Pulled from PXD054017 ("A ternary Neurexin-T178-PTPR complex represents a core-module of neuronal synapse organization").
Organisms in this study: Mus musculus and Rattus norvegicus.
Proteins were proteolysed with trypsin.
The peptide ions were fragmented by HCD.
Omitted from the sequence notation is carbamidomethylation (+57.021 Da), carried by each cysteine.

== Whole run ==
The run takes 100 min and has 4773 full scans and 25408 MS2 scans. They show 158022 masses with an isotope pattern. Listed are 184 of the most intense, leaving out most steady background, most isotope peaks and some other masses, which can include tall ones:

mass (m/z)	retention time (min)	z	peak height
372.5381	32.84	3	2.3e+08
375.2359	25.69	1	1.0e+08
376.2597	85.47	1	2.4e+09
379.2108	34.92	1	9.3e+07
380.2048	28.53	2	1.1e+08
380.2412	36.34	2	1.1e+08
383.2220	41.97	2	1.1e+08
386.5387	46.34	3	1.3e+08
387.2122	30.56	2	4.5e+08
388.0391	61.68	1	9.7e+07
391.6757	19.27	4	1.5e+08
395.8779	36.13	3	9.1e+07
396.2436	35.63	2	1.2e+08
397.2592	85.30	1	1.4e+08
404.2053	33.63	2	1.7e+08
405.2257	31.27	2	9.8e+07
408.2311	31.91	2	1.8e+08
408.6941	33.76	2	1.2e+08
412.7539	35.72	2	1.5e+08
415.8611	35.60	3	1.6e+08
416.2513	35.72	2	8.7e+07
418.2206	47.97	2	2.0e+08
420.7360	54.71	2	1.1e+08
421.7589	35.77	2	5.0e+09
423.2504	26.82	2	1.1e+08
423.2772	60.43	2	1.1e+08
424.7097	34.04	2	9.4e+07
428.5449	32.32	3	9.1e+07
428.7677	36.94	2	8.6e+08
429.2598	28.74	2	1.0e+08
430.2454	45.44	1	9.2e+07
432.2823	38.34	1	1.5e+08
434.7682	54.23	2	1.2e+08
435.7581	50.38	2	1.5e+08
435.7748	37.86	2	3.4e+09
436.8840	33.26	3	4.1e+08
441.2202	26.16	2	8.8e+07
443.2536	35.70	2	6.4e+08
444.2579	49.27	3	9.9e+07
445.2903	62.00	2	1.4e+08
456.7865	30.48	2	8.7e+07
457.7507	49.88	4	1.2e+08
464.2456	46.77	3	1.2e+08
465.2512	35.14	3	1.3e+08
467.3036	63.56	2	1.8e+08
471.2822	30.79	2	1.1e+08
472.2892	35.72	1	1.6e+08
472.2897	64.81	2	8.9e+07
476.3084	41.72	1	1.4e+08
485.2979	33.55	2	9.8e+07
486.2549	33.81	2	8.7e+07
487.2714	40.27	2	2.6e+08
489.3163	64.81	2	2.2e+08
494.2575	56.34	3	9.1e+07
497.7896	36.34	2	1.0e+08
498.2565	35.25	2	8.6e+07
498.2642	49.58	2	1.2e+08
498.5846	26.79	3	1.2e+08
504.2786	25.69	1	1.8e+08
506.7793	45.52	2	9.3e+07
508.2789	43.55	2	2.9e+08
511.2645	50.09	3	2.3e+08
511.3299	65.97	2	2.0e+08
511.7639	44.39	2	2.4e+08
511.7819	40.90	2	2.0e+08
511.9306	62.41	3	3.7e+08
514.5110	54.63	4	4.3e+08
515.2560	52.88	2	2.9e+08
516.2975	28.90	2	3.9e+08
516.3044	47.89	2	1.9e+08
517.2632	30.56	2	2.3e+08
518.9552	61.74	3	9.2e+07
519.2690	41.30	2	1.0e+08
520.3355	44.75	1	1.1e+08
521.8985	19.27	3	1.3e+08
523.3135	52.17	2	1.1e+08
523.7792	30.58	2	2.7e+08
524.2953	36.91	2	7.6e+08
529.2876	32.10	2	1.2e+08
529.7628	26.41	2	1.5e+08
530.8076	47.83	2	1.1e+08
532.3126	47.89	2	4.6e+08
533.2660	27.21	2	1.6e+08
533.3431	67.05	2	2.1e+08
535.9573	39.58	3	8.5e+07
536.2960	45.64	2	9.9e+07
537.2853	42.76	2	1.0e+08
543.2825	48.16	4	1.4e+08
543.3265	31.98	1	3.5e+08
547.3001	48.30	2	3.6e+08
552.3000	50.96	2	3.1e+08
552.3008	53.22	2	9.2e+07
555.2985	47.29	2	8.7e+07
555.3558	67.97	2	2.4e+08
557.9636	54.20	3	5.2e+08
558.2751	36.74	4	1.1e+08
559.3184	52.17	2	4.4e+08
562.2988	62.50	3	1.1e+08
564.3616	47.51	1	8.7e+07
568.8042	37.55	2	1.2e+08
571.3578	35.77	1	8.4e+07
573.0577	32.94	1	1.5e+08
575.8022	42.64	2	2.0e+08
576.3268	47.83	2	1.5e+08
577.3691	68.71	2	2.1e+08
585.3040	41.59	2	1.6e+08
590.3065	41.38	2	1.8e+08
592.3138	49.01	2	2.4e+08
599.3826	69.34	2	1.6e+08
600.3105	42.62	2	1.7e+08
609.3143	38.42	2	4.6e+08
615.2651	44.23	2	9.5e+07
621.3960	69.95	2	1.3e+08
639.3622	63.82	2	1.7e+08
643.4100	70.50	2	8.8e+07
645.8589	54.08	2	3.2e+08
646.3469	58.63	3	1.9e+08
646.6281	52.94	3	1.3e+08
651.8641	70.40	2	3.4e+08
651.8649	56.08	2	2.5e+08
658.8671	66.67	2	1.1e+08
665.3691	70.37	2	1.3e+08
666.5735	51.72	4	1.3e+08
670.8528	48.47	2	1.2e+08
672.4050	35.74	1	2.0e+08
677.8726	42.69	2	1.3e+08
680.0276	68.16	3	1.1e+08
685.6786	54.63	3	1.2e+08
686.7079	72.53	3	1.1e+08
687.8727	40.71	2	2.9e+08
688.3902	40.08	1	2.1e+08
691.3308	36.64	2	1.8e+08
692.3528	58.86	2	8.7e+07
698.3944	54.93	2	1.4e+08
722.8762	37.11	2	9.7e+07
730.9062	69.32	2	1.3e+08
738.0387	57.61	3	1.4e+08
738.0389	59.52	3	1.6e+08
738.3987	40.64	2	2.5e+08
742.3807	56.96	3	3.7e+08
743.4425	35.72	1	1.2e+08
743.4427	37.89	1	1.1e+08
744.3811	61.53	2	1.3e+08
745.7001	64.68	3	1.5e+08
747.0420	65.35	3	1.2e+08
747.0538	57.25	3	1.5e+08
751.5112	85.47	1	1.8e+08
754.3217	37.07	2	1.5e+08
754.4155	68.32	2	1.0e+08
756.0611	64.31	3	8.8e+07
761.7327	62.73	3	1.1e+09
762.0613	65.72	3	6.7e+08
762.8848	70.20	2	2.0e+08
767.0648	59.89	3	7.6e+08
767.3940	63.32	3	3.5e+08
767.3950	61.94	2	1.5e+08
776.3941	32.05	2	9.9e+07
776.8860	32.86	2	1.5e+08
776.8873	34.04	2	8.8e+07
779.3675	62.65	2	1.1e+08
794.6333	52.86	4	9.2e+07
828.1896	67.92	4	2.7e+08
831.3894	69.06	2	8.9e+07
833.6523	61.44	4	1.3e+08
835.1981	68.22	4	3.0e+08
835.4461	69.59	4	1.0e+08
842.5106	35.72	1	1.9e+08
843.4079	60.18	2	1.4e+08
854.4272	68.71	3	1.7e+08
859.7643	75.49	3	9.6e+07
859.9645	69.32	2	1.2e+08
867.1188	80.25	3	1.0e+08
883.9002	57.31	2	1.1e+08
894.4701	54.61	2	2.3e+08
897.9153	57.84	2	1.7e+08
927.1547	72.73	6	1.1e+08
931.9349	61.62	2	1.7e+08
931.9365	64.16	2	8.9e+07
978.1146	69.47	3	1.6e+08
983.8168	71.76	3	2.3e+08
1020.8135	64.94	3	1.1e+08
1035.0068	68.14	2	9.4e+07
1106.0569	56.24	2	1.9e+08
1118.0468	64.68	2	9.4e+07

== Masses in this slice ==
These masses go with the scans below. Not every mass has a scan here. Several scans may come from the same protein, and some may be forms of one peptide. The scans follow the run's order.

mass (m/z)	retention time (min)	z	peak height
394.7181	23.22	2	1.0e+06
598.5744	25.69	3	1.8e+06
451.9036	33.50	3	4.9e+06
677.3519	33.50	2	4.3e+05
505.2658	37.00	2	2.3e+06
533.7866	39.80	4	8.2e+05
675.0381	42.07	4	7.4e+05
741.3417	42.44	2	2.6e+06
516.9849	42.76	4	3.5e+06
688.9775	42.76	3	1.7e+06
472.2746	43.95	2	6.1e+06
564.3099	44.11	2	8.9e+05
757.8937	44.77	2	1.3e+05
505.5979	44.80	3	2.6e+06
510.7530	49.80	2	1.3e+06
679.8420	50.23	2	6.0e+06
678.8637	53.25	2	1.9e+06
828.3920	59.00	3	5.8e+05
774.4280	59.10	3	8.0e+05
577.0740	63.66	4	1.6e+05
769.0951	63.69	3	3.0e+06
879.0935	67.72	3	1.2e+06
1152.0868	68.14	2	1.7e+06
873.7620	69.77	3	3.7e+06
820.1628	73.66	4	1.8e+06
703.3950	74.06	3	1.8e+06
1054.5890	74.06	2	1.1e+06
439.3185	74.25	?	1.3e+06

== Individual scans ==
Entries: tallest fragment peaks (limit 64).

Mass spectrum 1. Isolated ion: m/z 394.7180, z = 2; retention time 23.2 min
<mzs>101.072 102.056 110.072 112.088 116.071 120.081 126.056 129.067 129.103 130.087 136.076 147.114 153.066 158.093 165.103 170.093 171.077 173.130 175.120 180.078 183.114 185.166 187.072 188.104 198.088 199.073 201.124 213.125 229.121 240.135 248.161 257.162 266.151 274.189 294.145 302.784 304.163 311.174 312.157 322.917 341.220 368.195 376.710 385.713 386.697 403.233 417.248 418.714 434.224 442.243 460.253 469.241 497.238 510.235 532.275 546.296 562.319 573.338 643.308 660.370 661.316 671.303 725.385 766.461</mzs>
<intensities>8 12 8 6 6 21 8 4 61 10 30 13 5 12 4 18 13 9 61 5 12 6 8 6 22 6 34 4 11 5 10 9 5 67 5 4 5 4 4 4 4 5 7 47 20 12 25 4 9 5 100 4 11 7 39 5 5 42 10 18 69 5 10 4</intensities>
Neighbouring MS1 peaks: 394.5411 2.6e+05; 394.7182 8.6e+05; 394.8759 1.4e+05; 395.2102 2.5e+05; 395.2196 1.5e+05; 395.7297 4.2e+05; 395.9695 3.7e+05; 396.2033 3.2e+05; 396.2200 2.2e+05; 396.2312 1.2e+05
Candidates, best first:
#1 QSLGEVR (99%)
Source protein: Immunoglobulin superfamily member 3 (Igsf3, A0A8I6AJX2, Rattus norvegicus)
Ion assignments:
101.072: a1
102.056: imm(E)
112.088: imm(R-NH3)
158.093: y1-NH3
173.130: int(SL-CO)
175.120: y1
183.114: int(SL-H2O)
187.072: int(GE)
188.104: a2
198.088: b2-H2O
199.073: b2-NH3
201.124: int(SL)
229.121: int(EV)
257.162: y2-NH3
274.189: y2
311.174: b3-H2O
312.157: b3-NH3
368.195: b4-H2O
385.713: precursor-H2O 2+
403.233: y3
442.243: y4-H2O
460.253: y4
497.238: b5-H2O
573.338: y5
660.370: y6

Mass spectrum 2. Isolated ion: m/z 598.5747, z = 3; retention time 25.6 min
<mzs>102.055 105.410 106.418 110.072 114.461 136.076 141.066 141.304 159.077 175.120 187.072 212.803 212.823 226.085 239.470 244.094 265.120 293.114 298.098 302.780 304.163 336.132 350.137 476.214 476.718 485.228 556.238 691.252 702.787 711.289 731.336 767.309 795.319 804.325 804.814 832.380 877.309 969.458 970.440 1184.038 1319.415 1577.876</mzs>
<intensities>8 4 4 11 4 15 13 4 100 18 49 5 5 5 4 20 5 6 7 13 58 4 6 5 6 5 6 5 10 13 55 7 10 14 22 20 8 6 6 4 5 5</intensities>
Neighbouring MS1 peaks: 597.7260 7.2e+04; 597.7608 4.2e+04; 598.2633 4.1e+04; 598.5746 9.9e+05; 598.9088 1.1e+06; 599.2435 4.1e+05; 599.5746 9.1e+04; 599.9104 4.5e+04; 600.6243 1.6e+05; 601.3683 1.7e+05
Candidates, best first:
#1 DAGEYECHTPNTDER (99%)
Source protein: Immunoglobulin superfamily member 3 (Igsf3, A0A8I6AJX2, Rattus norvegicus)
Ion assignments:
102.055: imm(E)
110.072: imm(H)
136.076: imm(Y)
159.077: a2
175.120: y1
187.072: b2
226.085: b3-H2O
244.094: b3
265.120: int(EY-CO)
293.114: int(EY)
298.098: int(CH)
304.163: y2
350.137: int(GEY)
476.214: y8-H2O 2+
476.718: y8-NH3 2+
485.228: y8 2+
556.238: y9-H2O 2+
702.787: y11-NH3 2+
711.289: y11 2+
731.336: y6
767.309: y12-NH3 2+
795.319: y13-H2O 2+
804.325: y13 2+
832.380: y7
969.458: y8

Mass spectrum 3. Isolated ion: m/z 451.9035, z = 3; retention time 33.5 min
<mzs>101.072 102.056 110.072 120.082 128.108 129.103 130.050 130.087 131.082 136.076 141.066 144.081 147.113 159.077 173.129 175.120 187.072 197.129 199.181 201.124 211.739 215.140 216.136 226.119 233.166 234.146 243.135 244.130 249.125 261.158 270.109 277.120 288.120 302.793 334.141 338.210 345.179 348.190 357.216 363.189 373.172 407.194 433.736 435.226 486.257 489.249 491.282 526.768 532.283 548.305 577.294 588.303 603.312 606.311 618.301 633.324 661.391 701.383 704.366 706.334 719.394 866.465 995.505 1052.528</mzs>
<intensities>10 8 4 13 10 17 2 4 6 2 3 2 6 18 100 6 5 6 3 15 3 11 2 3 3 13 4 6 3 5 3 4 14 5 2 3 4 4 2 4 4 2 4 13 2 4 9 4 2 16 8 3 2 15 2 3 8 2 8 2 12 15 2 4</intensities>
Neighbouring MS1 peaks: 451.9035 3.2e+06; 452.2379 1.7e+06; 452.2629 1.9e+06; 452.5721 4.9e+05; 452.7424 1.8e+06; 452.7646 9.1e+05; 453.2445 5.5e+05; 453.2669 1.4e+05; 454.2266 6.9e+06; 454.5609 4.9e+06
Candidates, best first:
#1 TVTGEFIDKESK (99%)
Source protein: Immunoglobulin superfamily member 3 (Igsf3, A0A8I6AJX2, Rattus norvegicus)
Ion assignments:
102.056: imm(E)
120.082: imm(F)
129.103: y1-H2O
130.087: y1-NH3
131.082: int(TG-CO)
141.066: int(TG-H2O)
147.113: y1
159.077: int(TG)
173.129: a2
187.072: int(GE)
201.124: b2
216.136: y2-H2O
233.166: int(FI-CO)
234.146: y2
244.130: int(DK)
249.125: int(EF-CO)
261.158: int(FI)
270.109: int(TGE-H2O)
277.120: int(EF)
288.120: int(TGE)
334.141: int(GEF)
345.179: y3-H2O
357.216: int(IDK)
363.189: y3
373.172: int(DKE)
433.736: y7 2+
486.257: int(IDKE)
489.249: y8-H2O 2+
491.282: y4
526.768: y9 2+
577.294: y10 2+
588.303: y5-H2O
606.311: y5
701.383: y6-H2O
719.394: y6
866.465: y7
995.505: y8
1052.528: y9

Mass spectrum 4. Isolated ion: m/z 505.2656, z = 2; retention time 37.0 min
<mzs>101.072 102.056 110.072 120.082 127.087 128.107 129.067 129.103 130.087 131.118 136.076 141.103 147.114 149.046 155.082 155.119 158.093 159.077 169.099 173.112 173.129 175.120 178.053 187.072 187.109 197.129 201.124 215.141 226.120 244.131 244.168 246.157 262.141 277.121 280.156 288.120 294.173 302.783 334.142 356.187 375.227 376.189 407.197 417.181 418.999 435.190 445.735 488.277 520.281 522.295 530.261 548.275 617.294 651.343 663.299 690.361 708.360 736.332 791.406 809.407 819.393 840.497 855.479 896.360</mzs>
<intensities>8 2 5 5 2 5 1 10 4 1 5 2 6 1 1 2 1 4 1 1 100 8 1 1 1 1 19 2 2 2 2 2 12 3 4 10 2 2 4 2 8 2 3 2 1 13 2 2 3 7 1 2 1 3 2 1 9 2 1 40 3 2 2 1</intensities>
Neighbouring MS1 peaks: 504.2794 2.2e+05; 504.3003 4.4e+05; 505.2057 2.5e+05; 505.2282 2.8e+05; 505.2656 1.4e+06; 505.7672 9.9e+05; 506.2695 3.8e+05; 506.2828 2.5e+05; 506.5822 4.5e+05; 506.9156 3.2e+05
Compared with scan 3, the neutral mass is about 344.17 Da lighter. Recurring here: scan 3's b2 and y1. Moved by the same mass: scan 3's y5 to 262.141 (y2 here), y6 to 375.227 (y3 here), y7 to 522.295 (y4 here), y8 to 651.343 (y5 here), y9 to 708.360 (y6 here).
Candidates, best first:
#1 TVTGEFIDK (99%)
Source protein: Immunoglobulin superfamily member 3 (Igsf3, A0A8I6AJX2, Rattus norvegicus)
Ion assignments:
102.056: imm(E)
120.082: imm(F)
129.103: y1-H2O
130.087: y1-NH3
147.114: y1
159.077: int(TG)
173.129: a2
187.072: int(GE)
201.124: b2
244.131: y2-H2O
262.141: y2
277.121: int(EF)
288.120: int(TGE)
334.142: int(GEF)
375.227: y3
376.189: int(FID)
435.190: int(TGEF)
445.735: y8-H2O 2+
522.295: y4
617.294: b6-H2O
651.343: y5
708.360: y6
791.406: y7-H2O
809.407: y7

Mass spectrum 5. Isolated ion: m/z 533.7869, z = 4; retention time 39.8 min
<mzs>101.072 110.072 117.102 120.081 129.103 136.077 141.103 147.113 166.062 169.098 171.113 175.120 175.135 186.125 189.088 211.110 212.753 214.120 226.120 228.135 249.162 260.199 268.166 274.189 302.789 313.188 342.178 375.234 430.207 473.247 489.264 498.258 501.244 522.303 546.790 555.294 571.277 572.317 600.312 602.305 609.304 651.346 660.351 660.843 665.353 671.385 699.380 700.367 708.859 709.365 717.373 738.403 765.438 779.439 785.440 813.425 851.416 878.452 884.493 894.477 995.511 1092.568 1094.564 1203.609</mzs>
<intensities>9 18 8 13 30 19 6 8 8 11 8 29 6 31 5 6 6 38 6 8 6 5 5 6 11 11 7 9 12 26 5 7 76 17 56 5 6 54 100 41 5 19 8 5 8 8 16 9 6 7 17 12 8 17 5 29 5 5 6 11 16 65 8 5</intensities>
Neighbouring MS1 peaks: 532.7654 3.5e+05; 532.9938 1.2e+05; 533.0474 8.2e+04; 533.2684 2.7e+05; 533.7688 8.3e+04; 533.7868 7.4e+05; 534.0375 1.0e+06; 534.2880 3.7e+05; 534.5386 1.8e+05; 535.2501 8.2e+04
Candidates, best first:
#1 RSEGAVVNVQPTDKEFTVR (99%)
Source protein: Immunoglobulin superfamily member 3 (Igsf3, A0A8I6AJX2, Rattus norvegicus)
Ion assignments:
101.072: imm(Q)
120.081: imm(F)
171.113: int(AV)
175.120: y1
186.125: int(VN-CO)
214.120: int(VN)
226.120: int(QP)
228.135: int(VQ)
274.189: y2
313.188: int(VVN)
342.178: int(NVQ)
375.234: y3
430.207: b4
473.247: a5
489.264: y8-H2O 2+
498.258: y8 2+
501.244: b5
522.303: y4
546.790: y9 2+
571.277: int(PTDKE)
572.317: a6
600.312: b6
602.305: y10-NH3 2+
651.346: y5
660.351: y11 2+
671.385: a7
699.380: b7
708.859: y12-NH3 2+
709.365: y12-NH3 2+ isotope
717.373: y12 2+
779.439: y6
813.425: b8
894.477: y7
995.511: y8
1092.568: y9
1203.609: y10-NH3

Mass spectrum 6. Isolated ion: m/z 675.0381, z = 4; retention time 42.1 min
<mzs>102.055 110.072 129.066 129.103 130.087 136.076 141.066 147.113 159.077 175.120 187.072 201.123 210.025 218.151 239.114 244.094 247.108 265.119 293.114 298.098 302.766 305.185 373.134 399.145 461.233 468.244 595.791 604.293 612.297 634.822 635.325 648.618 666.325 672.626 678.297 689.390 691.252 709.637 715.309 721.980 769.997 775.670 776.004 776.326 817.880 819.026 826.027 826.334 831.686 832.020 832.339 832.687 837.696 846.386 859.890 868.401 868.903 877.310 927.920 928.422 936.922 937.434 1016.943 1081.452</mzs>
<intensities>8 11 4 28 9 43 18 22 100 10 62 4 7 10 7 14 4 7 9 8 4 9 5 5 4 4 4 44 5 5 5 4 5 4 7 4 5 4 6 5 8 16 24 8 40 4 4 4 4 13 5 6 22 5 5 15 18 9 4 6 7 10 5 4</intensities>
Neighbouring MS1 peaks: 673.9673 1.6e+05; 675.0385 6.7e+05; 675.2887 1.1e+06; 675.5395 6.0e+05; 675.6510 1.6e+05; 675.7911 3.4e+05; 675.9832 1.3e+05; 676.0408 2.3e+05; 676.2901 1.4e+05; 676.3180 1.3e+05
Against scan 2, the neutral mass is about 903.42 Da heavier. The peaks in common include that scan's b2 and b3. Moved by the same mass, divided by the ion's charge: that scan's y8 2+ to 936.922 (y16 2+ here).
Candidates, best first:
#1 DAGEYECHTPNTDERYFGSYSAK (99%)
Source protein: Immunoglobulin superfamily member 3 (Igsf3, A0A8I6AJX2, Rattus norvegicus)
Ion assignments:
102.055: imm(E)
110.072: imm(H)
129.066: int(AG)
129.103: y1-H2O
130.087: y1-NH3
136.076: imm(Y)
147.113: y1
159.077: a2
187.072: b2
201.123: y2-NH3
218.151: y2
239.114: int(HT)
244.094: b3
265.119: int(EY-CO)
293.114: int(EY)
298.098: int(CH)
305.185: y3
373.134: b4
399.145: int(CHT)
468.244: y4
604.293: y10 2+
612.297: y6
678.297: y17 3+
775.670: y19 3+
776.004: y19 3+ isotope
817.880: y14 2+
837.696: y21 3+
859.890: y15-NH3 2+
868.401: y15 2+
868.903: y15 2+ isotope
927.920: y16-H2O 2+
928.422: y16-NH3 2+
936.922: y16 2+
1016.943: y17 2+
1081.452: y18 2+

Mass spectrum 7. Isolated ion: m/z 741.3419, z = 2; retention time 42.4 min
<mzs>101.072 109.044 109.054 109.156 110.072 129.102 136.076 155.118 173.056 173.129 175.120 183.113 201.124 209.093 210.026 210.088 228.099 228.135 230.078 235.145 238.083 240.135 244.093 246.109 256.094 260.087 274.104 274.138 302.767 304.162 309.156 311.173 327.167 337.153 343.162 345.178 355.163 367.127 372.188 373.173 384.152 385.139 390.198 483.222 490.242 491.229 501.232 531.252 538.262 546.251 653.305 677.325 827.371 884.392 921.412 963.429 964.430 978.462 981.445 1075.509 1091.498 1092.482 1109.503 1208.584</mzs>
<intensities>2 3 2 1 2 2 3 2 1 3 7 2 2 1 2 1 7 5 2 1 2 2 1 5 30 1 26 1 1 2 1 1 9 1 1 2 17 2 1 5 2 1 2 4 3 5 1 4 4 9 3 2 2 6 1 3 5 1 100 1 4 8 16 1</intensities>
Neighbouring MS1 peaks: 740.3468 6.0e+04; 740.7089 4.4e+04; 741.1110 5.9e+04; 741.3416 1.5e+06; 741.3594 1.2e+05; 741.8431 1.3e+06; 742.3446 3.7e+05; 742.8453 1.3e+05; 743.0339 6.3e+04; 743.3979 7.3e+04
Candidates, best first:
#1 DGTVQPGSSYWER (99%)
Source protein: Immunoglobulin superfamily member 3 (Igsf3, A0A8I6AJX2, Rattus norvegicus)
Ion assignments:
101.072: imm(Q)
136.076: imm(Y)
173.056: b2
173.129: int(TV-CO)
175.120: y1
183.113: int(TV-H2O)
201.124: int(TV)
228.135: int(VQ)
246.109: a3
256.094: b3-H2O
274.104: b3
304.162: y2
345.178: a4
355.163: b4-H2O
373.173: b4
483.222: b5-H2O
490.242: y3
491.229: y8 2+
501.232: b5
546.251: y9-H2O 2+
653.305: y4
827.371: y6
884.392: y7
963.429: y8-H2O
981.445: y8
1091.498: y9-H2O
1092.482: y9-NH3
1109.503: y9
1208.584: y10

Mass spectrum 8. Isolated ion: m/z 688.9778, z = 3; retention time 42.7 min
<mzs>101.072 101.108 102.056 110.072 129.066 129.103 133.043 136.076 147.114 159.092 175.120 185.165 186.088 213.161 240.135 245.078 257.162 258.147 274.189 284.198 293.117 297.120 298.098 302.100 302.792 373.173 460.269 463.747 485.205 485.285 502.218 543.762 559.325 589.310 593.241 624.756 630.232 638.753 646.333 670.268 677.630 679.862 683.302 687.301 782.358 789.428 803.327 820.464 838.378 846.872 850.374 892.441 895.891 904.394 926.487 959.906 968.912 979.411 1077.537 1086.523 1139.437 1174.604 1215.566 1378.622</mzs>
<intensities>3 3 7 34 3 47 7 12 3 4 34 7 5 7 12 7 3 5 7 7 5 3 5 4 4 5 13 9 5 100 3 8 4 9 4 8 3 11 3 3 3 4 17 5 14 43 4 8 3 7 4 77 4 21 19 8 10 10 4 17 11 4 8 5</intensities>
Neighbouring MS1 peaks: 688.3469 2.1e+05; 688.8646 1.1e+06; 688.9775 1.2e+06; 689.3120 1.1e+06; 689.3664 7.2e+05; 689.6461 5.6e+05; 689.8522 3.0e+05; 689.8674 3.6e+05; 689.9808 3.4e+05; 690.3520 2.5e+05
Candidates, best first:
#1 KEDEGQYECHVTEWVR (99%)
Source protein: Immunoglobulin superfamily member 3 (Igsf3, A0A8I6AJX2, Rattus norvegicus)
Ion assignments:
101.072: imm(Q)
101.108: a1
102.056: imm(E)
110.072: imm(H)
133.043: imm(C(cam))
136.076: imm(Y)
159.092: imm(W)
175.120: y1
186.088: int(GQ)
240.135: b2-H2O
245.078: int(ED)
257.162: y2-NH3
258.147: b2
274.189: y2
293.117: int(YE)
298.098: int(CH)
302.100: int(DEG)
373.173: b3
460.269: y3
463.747: y7 2+
502.218: b4
543.762: y8 2+
589.310: y4
630.232: b10-NH3 2+
638.753: b10 2+
670.268: b6-NH3
683.302: precursor-NH3 3+
687.301: b6
782.358: y12 2+
789.428: y6
803.327: b13 2+
838.378: y13-NH3 2+
846.872: y13 2+
850.374: b7
895.891: y14-NH3 2+
904.394: y14 2+
926.487: y7
959.906: y15-H2O 2+
968.912: y15 2+
979.411: b8
1086.523: y8
1139.437: b9
1215.566: y9
1378.622: y10

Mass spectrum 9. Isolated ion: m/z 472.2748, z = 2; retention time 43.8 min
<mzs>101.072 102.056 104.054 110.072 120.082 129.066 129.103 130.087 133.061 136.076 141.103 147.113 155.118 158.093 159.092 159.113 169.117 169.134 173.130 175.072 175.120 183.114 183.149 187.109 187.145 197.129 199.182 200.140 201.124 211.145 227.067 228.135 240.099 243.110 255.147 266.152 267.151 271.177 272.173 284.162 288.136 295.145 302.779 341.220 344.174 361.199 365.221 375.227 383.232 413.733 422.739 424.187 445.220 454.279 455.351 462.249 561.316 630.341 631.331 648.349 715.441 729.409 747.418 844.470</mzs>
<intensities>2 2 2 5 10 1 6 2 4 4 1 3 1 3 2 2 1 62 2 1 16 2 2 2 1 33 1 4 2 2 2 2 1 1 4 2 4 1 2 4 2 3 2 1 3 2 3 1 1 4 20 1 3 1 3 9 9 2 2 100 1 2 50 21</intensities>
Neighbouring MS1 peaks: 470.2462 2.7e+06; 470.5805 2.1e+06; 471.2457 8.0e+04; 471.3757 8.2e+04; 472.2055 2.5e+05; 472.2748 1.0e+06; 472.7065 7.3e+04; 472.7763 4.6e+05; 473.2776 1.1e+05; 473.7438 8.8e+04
Candidates, best first:
#1 VPVSVTWR (99%)
Source protein: Immunoglobulin superfamily member 3 (Igsf3, A0A8I6AJX2, Rattus norvegicus)
Ion assignments:
158.093: y1-NH3
159.092: imm(W)
159.113: int(VS-CO)
169.134: a2
173.130: int(VT-CO)
175.120: y1
183.114: int(VT-H2O)
187.109: int(VS)
197.129: b2
201.124: int(VT)
266.152: int(PVS-H2O)
284.162: int(PVS)
288.136: int(TW)
344.174: y2-NH3
361.199: y2
365.221: b4-H2O
383.232: b4
413.733: y7-H2O 2+
422.739: y7 2+
445.220: y3-NH3
462.249: y3
561.316: y4
630.341: y5-H2O
648.349: y5
729.409: y6-H2O
747.418: y6
844.470: y7

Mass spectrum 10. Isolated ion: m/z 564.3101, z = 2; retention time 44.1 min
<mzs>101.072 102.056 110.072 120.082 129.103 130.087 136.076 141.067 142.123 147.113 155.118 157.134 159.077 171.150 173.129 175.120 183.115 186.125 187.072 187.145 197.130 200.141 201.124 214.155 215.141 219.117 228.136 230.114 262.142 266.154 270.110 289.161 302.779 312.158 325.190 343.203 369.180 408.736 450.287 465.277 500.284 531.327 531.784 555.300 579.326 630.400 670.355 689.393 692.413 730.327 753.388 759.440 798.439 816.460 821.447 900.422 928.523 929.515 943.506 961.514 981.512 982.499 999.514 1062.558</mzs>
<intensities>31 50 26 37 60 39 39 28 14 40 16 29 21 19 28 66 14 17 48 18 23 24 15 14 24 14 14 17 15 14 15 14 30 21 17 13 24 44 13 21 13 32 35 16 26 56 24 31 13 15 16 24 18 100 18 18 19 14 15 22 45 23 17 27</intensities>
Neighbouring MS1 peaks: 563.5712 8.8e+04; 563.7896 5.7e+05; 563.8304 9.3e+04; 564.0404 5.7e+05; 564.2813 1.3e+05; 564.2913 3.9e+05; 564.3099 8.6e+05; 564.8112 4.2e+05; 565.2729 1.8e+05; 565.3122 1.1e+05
Candidates, best first:
#1 [-17.0265]-QSLGEVRLDK (99%)
Source protein: Immunoglobulin superfamily member 3 (Igsf3, A0A8I6AJX2, Rattus norvegicus)
Ion assignments:
101.072: imm(Q)
102.056: imm(E)
129.103: y1-H2O
130.087: y1-NH3
147.113: y1
262.142: y2
312.158: b3
369.180: b4
408.736: y7 2+
465.277: y8 2+
500.284: y9-NH3 2+
531.327: y4
555.300: precursor-H2O 2+
630.400: y5
753.388: b7
759.440: y6
816.460: y7
981.512: b9

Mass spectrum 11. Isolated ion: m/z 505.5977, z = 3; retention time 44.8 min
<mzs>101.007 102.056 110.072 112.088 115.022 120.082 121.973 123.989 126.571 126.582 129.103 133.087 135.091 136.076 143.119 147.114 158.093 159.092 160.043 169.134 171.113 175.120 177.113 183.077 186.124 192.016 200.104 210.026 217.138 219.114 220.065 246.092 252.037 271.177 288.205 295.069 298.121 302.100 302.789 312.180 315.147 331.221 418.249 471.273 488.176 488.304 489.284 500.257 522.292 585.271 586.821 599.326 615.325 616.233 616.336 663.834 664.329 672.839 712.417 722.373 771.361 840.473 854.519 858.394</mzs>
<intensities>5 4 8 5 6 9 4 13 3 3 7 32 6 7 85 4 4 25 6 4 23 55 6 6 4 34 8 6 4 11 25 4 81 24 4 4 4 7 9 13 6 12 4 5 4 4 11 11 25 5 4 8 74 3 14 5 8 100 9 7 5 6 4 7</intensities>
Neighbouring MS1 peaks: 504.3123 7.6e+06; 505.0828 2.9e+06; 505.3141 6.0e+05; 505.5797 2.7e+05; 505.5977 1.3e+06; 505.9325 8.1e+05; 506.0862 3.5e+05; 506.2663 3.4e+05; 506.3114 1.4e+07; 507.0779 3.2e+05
Candidates, best first:
#1 AVDGEWQIVGERR (99%)
Source protein: Immunoglobulin superfamily member 3 (Igsf3, A0A8I6AJX2, Rattus norvegicus)
Ion assignments:
102.056: imm(E)
112.088: imm(R-NH3)
143.119: a2
158.093: y1-NH3
159.092: imm(W)
171.113: b2
175.120: y1
302.100: int(DGE)
315.147: int(WQ)
331.221: y2
488.176: int(DGEW)
500.257: y4-NH3
522.292: y8 2+
599.326: y5-NH3
615.325: y10 2+
663.834: y11-H2O 2+
664.329: y11-NH3 2+
672.839: y11 2+
712.417: y6-NH3
722.373: y12 2+
840.473: y7-NH3

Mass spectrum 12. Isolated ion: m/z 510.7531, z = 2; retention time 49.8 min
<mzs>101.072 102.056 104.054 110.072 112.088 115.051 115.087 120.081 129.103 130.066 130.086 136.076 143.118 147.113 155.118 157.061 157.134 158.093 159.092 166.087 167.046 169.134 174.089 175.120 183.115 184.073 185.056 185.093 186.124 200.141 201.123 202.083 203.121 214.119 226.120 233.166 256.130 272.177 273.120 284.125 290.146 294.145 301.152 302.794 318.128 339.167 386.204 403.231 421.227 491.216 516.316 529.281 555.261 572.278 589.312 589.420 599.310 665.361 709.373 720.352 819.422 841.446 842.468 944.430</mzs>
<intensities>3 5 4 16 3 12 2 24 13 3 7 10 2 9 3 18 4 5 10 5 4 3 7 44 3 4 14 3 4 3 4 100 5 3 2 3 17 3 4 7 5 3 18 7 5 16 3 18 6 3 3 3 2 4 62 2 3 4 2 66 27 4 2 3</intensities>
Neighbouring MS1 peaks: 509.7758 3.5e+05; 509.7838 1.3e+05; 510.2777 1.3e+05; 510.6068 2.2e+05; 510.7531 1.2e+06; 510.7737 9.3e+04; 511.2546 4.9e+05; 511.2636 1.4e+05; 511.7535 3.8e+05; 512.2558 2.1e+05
Candidates, best first:
#1 SNVMWLDR (99%)
Source protein: Immunoglobulin superfamily member 3 (Igsf3, A0A8I6AJX2, Rattus norvegicus)
Ion assignments:
104.054: imm(M)
112.088: imm(R-NH3)
158.093: y1-NH3
159.092: imm(W)
174.089: a2
175.120: y1
184.073: b2-H2O
185.056: b2-NH3
186.124: int(NV-CO)
202.083: b2
214.119: int(NV)
273.120: y2-NH3
284.125: b3-NH3
290.146: y2
301.152: b3
318.128: int(MW)
386.204: y3-NH3
403.231: y3
589.312: y4
720.352: y5
819.422: y6

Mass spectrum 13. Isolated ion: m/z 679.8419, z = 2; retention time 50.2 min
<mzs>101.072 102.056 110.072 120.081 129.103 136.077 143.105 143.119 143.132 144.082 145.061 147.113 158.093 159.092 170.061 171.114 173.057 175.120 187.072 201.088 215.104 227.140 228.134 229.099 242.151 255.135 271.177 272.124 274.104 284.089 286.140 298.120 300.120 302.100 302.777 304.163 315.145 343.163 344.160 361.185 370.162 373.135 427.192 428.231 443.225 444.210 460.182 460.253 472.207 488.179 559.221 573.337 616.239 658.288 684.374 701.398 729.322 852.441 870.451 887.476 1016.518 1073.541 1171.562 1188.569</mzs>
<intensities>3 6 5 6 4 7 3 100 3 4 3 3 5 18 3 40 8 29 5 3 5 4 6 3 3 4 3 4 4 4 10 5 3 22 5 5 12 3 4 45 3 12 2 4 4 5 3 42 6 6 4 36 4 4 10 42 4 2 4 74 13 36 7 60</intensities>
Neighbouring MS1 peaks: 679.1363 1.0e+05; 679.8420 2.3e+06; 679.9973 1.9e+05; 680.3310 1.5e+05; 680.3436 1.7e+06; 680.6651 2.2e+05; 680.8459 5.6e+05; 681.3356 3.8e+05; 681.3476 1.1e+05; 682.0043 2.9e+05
Candidates, best first:
#1 AVDGEWQIVGER (99%)
Source protein: Immunoglobulin superfamily member 3 (Igsf3, A0A8I6AJX2, Rattus norvegicus)
Ion assignments:
101.072: imm(Q)
102.056: imm(E)
143.119: a2
145.061: int(DG-CO)
158.093: y1-NH3
159.092: imm(W)
171.114: b2
173.057: int(DG)
175.120: y1
187.072: int(GE)
215.104: int(VD)
242.151: int(QI)
272.124: int(VDG)
284.089: int(DGE-H2O)
286.140: b3
302.100: int(DGE)
304.163: y2
315.145: int(WQ)
343.163: b4
344.160: y3-NH3
361.185: y3
428.231: int(WQI)
443.225: y4-NH3
444.210: a5
460.253: y4
472.207: b5
488.179: int(DGEW)
573.337: y5
658.288: b6
684.374: y6-NH3
701.398: y6
870.451: y7-NH3
887.476: y7
1016.518: y8
1073.541: y9
1188.569: y10

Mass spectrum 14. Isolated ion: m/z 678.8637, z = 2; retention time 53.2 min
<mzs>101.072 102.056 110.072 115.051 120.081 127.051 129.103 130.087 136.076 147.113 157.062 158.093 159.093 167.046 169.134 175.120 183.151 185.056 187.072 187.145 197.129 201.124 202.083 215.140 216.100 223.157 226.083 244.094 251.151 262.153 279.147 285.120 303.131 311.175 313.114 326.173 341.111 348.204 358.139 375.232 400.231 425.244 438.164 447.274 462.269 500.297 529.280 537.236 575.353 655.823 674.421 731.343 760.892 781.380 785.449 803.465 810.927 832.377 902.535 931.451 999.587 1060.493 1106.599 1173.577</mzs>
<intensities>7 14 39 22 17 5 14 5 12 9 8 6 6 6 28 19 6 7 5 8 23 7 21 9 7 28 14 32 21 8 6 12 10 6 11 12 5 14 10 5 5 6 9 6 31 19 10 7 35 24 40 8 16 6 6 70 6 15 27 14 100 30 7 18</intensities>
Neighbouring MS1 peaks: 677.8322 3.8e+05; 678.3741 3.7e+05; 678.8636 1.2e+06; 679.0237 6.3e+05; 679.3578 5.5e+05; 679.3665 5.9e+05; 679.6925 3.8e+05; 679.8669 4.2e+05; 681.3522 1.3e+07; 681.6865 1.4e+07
Candidates, best first:
#1 GGENPVEVISLSR (99%)
Source protein: Immunoglobulin superfamily member 3 (Igsf3, A0A8I6AJX2, Rattus norvegicus)
Ion assignments:
102.056: imm(E)
115.051: b2
158.093: y1-NH3
169.134: int(PV-CO)
175.120: y1
187.072: int(GE)
197.129: int(PV)
201.124: int(IS)
216.100: a3
226.083: b3-H2O
244.094: b3
262.153: y2
311.175: int(NPV)
326.173: int(PVE)
341.111: b4-NH3
358.139: b4
425.244: int(PVEV)
438.164: b5-NH3
462.269: y4
500.297: y9 2+
537.236: b6-NH3
575.353: y5
674.421: y6
785.449: y7-H2O
803.465: y7
902.535: y8
999.587: y9

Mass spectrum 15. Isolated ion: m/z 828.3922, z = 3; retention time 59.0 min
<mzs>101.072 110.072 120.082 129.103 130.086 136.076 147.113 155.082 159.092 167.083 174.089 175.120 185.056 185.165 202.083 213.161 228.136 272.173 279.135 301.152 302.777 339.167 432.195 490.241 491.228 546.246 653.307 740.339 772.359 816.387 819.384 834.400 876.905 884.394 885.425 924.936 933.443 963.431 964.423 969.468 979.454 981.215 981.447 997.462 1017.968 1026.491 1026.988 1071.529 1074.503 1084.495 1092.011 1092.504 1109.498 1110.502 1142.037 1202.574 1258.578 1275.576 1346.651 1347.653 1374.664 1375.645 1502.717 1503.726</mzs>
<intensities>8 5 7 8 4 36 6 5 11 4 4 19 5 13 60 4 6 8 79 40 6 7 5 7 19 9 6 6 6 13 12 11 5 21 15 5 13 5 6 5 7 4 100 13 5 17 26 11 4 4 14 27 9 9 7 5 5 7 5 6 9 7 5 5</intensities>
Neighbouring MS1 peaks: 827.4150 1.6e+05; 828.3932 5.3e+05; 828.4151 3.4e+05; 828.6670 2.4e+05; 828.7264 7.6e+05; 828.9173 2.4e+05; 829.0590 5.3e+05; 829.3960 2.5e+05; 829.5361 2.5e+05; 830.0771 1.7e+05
Relative to scan 7, the neutral mass is about 1001.49 Da heavier. Shared peaks include scan 7's y1, y3, y4, y7, y8, y8 2+ and y9. Shifted by that mass: that scan's b3 to 1275.576 (b11 here), b4 to 1374.664 (b12 here), b5 to 1502.717 (b13 here).
Candidates, best first:
#1 SNVMWLDRDGTVQPGSSYWER (99%)
Source protein: Immunoglobulin superfamily member 3 (Igsf3, A0A8I6AJX2, Rattus norvegicus)
Ion assignments:
101.072: imm(Q)
136.076: imm(Y)
155.082: int(PG)
159.092: imm(W)
174.089: a2
175.120: y1
185.056: b2-NH3
202.083: b2
228.136: int(VQ)
301.152: b3
432.195: b4
490.241: y3
491.228: y8 2+
546.246: y9-H2O 2+
653.307: y4
740.339: y5
819.384: y14 2+
876.905: y15 2+
884.394: y7
924.936: y16-NH3 2+
933.443: y16 2+
963.431: y8-H2O
964.423: y8-NH3
981.447: y8
997.462: b18 2+
1017.968: y17-NH3 2+
1026.491: y17 2+
1026.988: y17 2+ isotope
1092.011: y18 2+
1092.504: y18 2+ isotope
1109.498: y9
1110.502: y9 isotope
1275.576: b11
1346.651: a12
1347.653: a12 isotope
1374.664: b12
1502.717: b13
1503.726: b13 isotope

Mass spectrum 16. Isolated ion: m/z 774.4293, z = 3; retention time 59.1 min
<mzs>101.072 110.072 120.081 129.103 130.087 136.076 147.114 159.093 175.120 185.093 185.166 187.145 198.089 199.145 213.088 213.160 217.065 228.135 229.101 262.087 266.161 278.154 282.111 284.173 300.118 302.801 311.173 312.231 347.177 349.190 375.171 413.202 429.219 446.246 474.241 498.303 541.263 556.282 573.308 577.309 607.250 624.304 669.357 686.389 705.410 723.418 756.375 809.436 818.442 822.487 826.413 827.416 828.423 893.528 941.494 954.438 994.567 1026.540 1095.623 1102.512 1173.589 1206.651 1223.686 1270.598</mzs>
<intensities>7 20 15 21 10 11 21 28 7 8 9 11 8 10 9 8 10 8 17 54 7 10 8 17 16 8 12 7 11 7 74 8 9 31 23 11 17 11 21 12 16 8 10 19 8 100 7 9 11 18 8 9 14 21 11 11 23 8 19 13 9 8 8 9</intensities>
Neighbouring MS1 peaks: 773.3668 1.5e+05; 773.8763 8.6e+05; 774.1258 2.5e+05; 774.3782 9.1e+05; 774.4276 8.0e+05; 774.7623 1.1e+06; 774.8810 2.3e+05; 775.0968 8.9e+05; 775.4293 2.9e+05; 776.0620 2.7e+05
Candidates, best first:
#1 M[+15.9949]NLVVIPDSLQTTAVPQTLHK (99%)
Source protein: Immunoglobulin superfamily member 3 (Igsf3, A0A8I6AJX2, Rattus norvegicus)
Ion assignments:
101.072: imm(Q)
110.072: imm(H)
129.103: y1-H2O
130.087: y1-NH3
147.114: y1
185.093: int(PD-CO)
185.166: int(LV-CO)
198.089: b2-CH4SO
199.145: int(VV)
213.088: int(PD)
213.160: int(LV)
228.135: int(NL)
262.087: b2
266.161: y2-H2O
282.111: int(PDS-H2O)
284.173: y2
300.118: int(PDS)
311.173: b3-CH4SO
312.231: int(LVV)
347.177: a3
375.171: b3
413.202: int(IPDS)
446.246: a4
474.241: b4
498.303: y4
541.263: int(PDSLQ)
556.282: b5-NH3
573.308: b5
577.309: int(PQTLH)
669.357: b6-NH3
686.389: b6
705.410: y6-H2O
723.418: y6
809.436: y15-H2O 2+
818.442: y15 2+
822.487: y7
893.528: y8
994.567: y9
1095.623: y10
1206.651: y11-NH3
1223.686: y11

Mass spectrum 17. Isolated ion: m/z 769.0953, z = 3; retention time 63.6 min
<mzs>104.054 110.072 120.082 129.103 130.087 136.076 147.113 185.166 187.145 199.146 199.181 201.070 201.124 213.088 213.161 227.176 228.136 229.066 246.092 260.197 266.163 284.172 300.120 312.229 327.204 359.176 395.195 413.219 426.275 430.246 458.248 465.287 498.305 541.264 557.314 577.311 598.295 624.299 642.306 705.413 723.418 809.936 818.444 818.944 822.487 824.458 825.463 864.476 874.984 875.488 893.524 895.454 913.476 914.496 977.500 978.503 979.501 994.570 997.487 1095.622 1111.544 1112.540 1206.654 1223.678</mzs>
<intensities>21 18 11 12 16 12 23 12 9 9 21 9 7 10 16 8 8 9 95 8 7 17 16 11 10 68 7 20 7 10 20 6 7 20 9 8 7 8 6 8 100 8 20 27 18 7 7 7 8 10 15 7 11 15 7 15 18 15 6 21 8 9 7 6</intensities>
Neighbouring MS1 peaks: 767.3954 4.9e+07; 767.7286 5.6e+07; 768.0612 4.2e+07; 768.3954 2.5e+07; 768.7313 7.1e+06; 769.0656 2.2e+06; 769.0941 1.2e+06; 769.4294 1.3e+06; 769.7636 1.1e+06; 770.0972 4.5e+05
Relative to scan 16, the neutral mass is about 16.00 Da lighter. Recurring here: scan 16's y4, y6, y7, y8, y9, y10, y11 and y15 2+. Shifted by that mass: scan 16's b2 to 246.092, b3 to 359.176, b4 to 458.248, b5 to 557.314.
Candidates, best first:
#1 MNLVVIPDSLQTTAVPQTLHK (99%)
Source protein: Immunoglobulin superfamily member 3 (Igsf3, A0A8I6AJX2, Rattus norvegicus)
Ion assignments:
104.054: imm(M)
110.072: imm(H)
129.103: y1-H2O
130.087: y1-NH3
147.113: y1
185.166: int(LV-CO)
199.146: int(VV)
201.124: int(SL)
213.088: int(PD)
213.161: int(LV)
228.136: int(NL)
229.066: b2-NH3
246.092: b2
266.163: y2-H2O
284.172: y2
300.120: int(PDS)
312.229: int(LVV)
327.204: int(NLV)
359.176: b3
426.275: int(NLVV)
458.248: b4
498.305: y4
541.264: int(PDSLQ)
557.314: b5
577.311: int(PQTLH)
705.413: y6-H2O
723.418: y6
809.936: y15-NH3 2+
818.444: y15 2+
818.944: y15 2+ isotope
822.487: y7
864.476: b8-H2O
874.984: y16 2+
875.488: y16 2+ isotope
893.524: y8
994.570: y9
1095.622: y10
1206.654: y11-NH3
1223.678: y11

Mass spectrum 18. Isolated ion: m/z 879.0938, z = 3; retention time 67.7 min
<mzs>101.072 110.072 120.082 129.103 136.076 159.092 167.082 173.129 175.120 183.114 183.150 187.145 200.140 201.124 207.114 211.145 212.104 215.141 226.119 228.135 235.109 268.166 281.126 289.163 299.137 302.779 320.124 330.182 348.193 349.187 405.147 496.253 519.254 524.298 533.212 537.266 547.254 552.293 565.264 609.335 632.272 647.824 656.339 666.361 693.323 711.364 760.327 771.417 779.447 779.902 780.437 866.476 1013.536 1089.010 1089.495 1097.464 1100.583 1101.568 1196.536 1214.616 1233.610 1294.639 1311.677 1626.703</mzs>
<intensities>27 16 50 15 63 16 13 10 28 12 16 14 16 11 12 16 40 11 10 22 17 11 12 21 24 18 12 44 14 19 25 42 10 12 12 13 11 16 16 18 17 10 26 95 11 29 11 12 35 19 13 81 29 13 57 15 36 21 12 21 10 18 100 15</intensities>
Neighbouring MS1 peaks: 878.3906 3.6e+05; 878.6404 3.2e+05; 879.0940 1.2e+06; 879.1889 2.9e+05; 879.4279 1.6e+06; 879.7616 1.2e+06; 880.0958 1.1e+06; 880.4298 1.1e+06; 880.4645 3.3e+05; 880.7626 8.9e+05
Candidates, best first:
#1 SSYGGIQM[+15.9949]EQVQPNSFSLGIFSSR (99%)
Source protein: Immunoglobulin superfamily member 3 (Igsf3, A0A8I6AJX2, Rattus norvegicus)
Ion assignments:
101.072: imm(Q)
120.082: imm(F)
136.076: imm(Y)
173.129: int(SL-CO)
175.120: y1
183.114: int(SL-H2O)
200.140: int(QV-CO)
201.124: int(SL)
207.114: int(SF-CO)
212.104: int(PN)
226.119: int(QP)
228.135: int(QV)
235.109: int(SF)
281.126: int(PNS-H2O)
299.137: int(PNS)
320.124: b3-H2O
330.182: int(FSL-H2O)
348.193: int(FSL)
349.187: y3
405.147: int(QM[+15.9949]E)
496.253: y4
537.266: a6
547.254: b6-H2O
565.264: b6
609.335: y5
647.824: y12-NH3 2+
656.339: y12 2+
666.361: y6
693.323: b7
711.364: y13-H2O 2+
779.447: y7
866.476: y8
1013.536: y9
1097.464: b10
1100.583: y10
1196.536: b11
1214.616: y11
1294.639: y12-NH3
1311.677: y12

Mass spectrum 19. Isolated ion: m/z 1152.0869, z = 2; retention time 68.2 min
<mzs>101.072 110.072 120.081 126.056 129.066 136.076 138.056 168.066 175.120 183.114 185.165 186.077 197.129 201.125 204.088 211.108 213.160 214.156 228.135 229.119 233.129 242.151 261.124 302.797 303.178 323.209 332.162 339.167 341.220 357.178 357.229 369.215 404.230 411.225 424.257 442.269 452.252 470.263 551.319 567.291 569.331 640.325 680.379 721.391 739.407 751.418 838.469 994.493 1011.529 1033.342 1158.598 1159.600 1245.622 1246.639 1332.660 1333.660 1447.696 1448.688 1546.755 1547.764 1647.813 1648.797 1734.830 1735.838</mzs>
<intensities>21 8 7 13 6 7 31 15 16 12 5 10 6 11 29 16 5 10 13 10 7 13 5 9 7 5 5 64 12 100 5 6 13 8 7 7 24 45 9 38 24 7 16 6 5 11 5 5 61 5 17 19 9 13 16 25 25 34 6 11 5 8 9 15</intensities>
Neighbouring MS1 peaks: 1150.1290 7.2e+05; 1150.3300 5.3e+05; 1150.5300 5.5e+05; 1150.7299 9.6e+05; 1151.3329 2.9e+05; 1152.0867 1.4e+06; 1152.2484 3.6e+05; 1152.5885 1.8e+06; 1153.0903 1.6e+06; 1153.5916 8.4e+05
Candidates, best first:
#1 EVQIVSTVDSSFPYAIYTQR (99%)
Source protein: Immunoglobulin superfamily member 3 (Igsf3, A0A8I6AJX2, Rattus norvegicus)
Ion assignments:
101.072: imm(Q)
120.081: imm(F)
136.076: imm(Y)
175.120: y1
185.165: int(IV-CO)
201.125: a2
211.108: b2-H2O
213.160: int(IV)
214.156: int(QI-CO)
228.135: int(VQ)
229.119: b2
233.129: int(PY-CO)
242.151: int(QI)
261.124: int(PY)
303.178: y2
332.162: int(SFP)
339.167: b3-H2O
341.220: int(VQI)
357.178: b3
404.230: y3
442.269: a4
452.252: b4-H2O
470.263: b4
551.319: b5-H2O
567.291: y4
569.331: b5
680.379: y5
739.407: b7-H2O
751.418: y6
838.469: b8-H2O
994.493: y8-NH3
1011.529: y8
1158.598: y9
1159.600: y9 isotope
1245.622: y10
1332.660: y11
1333.660: y11 isotope
1447.696: y12
1448.688: y12 isotope
1546.755: y13
1547.764: y13 isotope
1647.813: y14
1734.830: y15
1735.838: y15 isotope

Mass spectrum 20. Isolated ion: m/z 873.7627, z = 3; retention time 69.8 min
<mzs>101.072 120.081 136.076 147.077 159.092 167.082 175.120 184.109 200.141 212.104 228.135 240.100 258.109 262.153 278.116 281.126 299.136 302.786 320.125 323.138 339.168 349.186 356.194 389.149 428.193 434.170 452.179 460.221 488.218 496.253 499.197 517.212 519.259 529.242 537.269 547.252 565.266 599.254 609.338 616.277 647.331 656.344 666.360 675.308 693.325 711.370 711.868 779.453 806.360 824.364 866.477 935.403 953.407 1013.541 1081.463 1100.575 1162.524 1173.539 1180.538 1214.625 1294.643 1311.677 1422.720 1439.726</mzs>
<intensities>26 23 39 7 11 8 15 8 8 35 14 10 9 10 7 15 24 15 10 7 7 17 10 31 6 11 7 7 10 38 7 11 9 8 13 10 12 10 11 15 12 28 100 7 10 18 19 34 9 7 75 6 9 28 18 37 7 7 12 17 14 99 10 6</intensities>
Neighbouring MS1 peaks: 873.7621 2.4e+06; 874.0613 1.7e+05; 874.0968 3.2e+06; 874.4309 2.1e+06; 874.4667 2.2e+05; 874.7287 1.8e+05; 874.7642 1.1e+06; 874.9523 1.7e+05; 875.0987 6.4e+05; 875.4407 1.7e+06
Against scan 18, the neutral mass is about 15.99 Da lighter. Shared peaks include scan 18's y6, y7, y8, y9, y10, y11, y12 and y12 2+. Shifted by that mass: that scan's b10 to 1081.463, b11 to 1180.538.
Candidates, best first:
#1 SSYGGIQMEQVQPNSFSLGIFSSR (99%)
Source protein: Immunoglobulin superfamily member 3 (Igsf3, A0A8I6AJX2, Rattus norvegicus)
Ion assignments:
101.072: imm(Q)
120.081: imm(F)
136.076: imm(Y)
147.077: a2
175.120: y1
184.109: int(PN-CO)
200.141: int(QV-CO)
212.104: int(PN)
228.135: int(QV)
240.100: int(EQ-H2O)
258.109: int(EQ)
262.153: y2
278.116: int(YGG)
281.126: int(PNS-H2O)
299.136: int(PNS)
320.125: b3-H2O
349.186: y3
356.194: int(QVQ)
389.149: int(QME)
434.170: b5-H2O
452.179: b5
488.218: int(MEQV)
496.253: y4
517.212: int(QMEQ)
537.269: a6
547.252: b6-H2O
565.266: b6
609.338: y5
647.331: y12-H2O 2+
656.344: y12 2+
666.360: y6
675.308: b7-H2O
693.325: b7
711.370: y13-H2O 2+
711.868: y13-NH3 2+
779.453: y7
806.360: b8-H2O
824.364: b8
866.477: y8
935.403: b9-H2O
953.407: b9
1013.541: y9
1081.463: b10
1100.575: y10
1162.524: b11-H2O
1180.538: b11
1214.625: y11
1294.643: y12-NH3
1311.677: y12
1422.720: y13-NH3
1439.726: y13

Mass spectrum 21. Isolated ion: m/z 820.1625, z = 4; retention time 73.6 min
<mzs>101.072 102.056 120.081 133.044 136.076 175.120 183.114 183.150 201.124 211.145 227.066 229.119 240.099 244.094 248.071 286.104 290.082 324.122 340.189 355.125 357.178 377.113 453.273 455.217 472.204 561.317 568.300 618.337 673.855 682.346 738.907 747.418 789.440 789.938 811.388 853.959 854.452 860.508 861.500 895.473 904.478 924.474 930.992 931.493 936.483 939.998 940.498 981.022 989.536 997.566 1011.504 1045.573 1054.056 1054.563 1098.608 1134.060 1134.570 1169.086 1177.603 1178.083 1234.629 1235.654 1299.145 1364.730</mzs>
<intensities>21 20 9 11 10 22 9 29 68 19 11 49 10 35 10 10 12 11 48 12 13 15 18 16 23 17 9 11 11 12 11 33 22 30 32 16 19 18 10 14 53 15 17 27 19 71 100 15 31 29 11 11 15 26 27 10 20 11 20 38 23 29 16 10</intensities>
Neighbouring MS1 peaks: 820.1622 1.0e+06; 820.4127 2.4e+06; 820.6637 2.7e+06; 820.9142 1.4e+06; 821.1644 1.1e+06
Candidates, best first:
#1 VEQDPLELSCEVATETLQHTHLSVSWLR (99%)
Source protein: Immunoglobulin superfamily member 3 (Igsf3, A0A8I6AJX2, Rattus norvegicus)
Ion assignments:
101.072: imm(Q)
102.056: imm(E)
133.044: imm(C(cam))
175.120: y1
183.150: int(PL-CO)
201.124: a2
211.145: int(PL)
229.119: b2
244.094: int(QD)
248.071: int(SC)
290.082: int(CE)
340.189: int(PLE)
357.178: b3
377.113: int(SCE)
453.273: int(PLEL)
455.217: int(DPLE)
472.204: b4
561.317: y4
618.337: y10 2+
673.855: y11-NH3 2+
682.346: b6
738.907: y12 2+
747.418: y6
789.440: y13 2+
789.938: y13 2+ isotope
811.388: b7
853.959: y14 2+
860.508: y7
895.473: y15-H2O 2+
904.478: y15 2+
924.474: b8
930.992: y16-H2O 2+
931.493: y16-NH3 2+
939.998: y16 2+
940.498: y16 2+ isotope
981.022: y17-NH3 2+
989.536: y17 2+
997.566: y8
1011.504: b9
1054.056: y18 2+
1054.563: y18 2+ isotope
1098.608: y9
1134.060: y19 2+
1134.570: y19 2+ isotope
1169.086: y20-NH3 2+
1177.603: y20 2+
1235.654: y10

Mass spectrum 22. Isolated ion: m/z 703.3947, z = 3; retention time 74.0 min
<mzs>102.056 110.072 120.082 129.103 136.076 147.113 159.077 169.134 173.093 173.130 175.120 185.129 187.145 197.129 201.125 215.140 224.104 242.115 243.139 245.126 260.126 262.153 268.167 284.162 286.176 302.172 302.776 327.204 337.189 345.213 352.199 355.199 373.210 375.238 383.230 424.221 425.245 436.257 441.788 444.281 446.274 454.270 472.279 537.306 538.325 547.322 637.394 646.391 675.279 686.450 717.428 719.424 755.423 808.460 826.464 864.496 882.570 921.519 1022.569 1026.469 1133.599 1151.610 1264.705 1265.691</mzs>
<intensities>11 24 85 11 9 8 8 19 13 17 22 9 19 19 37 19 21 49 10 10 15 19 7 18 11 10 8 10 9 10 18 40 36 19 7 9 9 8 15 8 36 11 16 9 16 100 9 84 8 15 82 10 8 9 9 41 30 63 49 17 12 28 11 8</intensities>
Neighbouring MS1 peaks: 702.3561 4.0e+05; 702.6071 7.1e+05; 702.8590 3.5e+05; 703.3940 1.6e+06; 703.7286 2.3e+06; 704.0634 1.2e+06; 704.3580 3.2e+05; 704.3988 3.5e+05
Candidates, best first:
#1 ASTLVSITALETGFAVTAISR (99%)
Source protein: Immunoglobulin superfamily member 3 (Igsf3, A0A8I6AJX2, Rattus norvegicus)
Ion assignments:
102.056: imm(E)
120.082: imm(F)
159.077: b2
173.093: int(TA)
173.130: int(SI-CO)
175.120: y1
185.129: int(AL)
187.145: int(TL-CO)
197.129: int(TL-H2O)
201.125: int(SI)
215.140: int(TL)
242.115: b3-H2O
245.126: y2-NH3
260.126: b3
262.153: y2
268.167: int(ITA-H2O)
284.162: int(STL-H2O)
286.176: int(ITA)
302.172: int(STL)
345.213: a4
355.199: b4-H2O
373.210: b4
375.238: y3
444.281: a5
446.274: y4
454.270: b5-H2O
472.279: b5
547.322: y5
646.391: y6
717.428: y7
826.464: b9-H2O
864.496: y8
921.519: y9
1022.569: y10
1133.599: y11-H2O
1151.610: y11
1264.705: y12

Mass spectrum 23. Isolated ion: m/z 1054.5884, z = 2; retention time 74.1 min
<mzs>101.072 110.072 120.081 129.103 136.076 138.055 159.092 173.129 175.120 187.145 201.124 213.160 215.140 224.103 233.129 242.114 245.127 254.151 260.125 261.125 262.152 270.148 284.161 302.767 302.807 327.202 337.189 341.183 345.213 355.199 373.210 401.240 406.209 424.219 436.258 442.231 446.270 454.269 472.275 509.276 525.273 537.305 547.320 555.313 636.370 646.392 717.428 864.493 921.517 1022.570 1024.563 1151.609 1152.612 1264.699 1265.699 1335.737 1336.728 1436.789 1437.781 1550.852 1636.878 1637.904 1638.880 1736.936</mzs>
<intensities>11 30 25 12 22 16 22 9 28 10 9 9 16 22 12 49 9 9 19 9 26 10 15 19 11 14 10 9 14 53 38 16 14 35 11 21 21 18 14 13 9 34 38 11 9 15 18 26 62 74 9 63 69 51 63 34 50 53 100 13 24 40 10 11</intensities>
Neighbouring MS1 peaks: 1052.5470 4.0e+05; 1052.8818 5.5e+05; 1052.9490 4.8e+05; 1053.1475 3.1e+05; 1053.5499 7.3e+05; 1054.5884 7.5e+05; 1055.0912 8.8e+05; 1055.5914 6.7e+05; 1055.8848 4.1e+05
Same neutral mass as scan 22, at another charge and at about the same time. The peaks in common include that scan's y5, y6, y7, y8, y9, y10, y11 and y12.
Candidates, best first:
#1 ASTLVSITALETGFAVTAISR (99%)
Source protein: Immunoglobulin superfamily member 3 (Igsf3, A0A8I6AJX2, Rattus norvegicus)
Ion assignments:
120.081: imm(F)
173.129: int(SI-CO)
175.120: y1
187.145: int(TL-CO)
201.124: int(SI)
213.160: int(LV)
215.140: int(TL)
242.114: b3-H2O
245.127: y2-NH3
260.125: b3
262.152: y2
345.213: a4
355.199: b4-H2O
373.210: b4
401.240: int(STLV)
446.270: y4
454.269: b5-H2O
472.275: b5
547.320: y5
646.392: y6
717.428: y7
864.493: y8
921.517: y9
1022.570: y10
1151.609: y11
1152.612: y11 isotope
1264.699: y12
1265.699: y12 isotope
1335.737: y13
1436.789: y14
1636.878: y16

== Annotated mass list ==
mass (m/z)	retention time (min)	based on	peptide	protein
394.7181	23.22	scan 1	QSLGEVR	Igsf3
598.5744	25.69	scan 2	DAGEYECHTPNTDER	Igsf3
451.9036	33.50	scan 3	TVTGEFIDKESK	Igsf3
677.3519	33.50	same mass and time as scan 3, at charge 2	TVTGEFIDKESK	Igsf3
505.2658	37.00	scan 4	TVTGEFIDK	Igsf3
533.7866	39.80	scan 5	RSEGAVVNVQPTDKEFTVR	Igsf3
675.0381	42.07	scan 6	DAGEYECHTPNTDERYFGSYSAK	Igsf3
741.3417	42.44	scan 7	DGTVQPGSSYWER	Igsf3
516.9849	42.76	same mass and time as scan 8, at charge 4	KEDEGQYECHVTEWVR	Igsf3
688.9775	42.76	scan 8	KEDEGQYECHVTEWVR	Igsf3
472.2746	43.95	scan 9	VPVSVTWR	Igsf3
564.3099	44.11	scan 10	[-17.0265]-QSLGEVRLDK	Igsf3
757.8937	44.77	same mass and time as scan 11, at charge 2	AVDGEWQIVGERR	Igsf3
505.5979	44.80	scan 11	AVDGEWQIVGERR	Igsf3
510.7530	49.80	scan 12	SNVMWLDR	Igsf3
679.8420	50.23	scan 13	AVDGEWQIVGER	Igsf3
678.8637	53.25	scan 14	GGENPVEVISLSR	Igsf3
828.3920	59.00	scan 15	SNVMWLDRDGTVQPGSSYWER	Igsf3
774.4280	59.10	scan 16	M[+15.9949]NLVVIPDSLQTTAVPQTLHK	Igsf3
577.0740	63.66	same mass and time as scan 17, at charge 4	MNLVVIPDSLQTTAVPQTLHK	Igsf3
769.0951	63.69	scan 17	MNLVVIPDSLQTTAVPQTLHK	Igsf3
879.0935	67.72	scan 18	SSYGGIQM[+15.9949]EQVQPNSFSLGIFSSR	Igsf3
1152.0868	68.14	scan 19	EVQIVSTVDSSFPYAIYTQR	Igsf3
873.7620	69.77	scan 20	SSYGGIQMEQVQPNSFSLGIFSSR	Igsf3
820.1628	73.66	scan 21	VEQDPLELSCEVATETLQHTHLSVSWLR	Igsf3
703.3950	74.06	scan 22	ASTLVSITALETGFAVTAISR	Igsf3
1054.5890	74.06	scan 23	ASTLVSITALETGFAVTAISR	Igsf3
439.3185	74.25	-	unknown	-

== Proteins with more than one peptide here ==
- Scans 1, 2, 3, 4, 5, 6, 7, 8, 9, 10, 11, 12, 13, 14, 15, 16, 17, 18, 19, 20, 21, 22 and 23: 20 peptides of Immunoglobulin superfamily member 3 (Igsf3, A0A8I6AJX2, Rattus norvegicus). These scans cover residues 68-87, 114-185, 188-200, 214-223, 266-284, 384-395, 478-572 and 596-603 of its 1210 residues.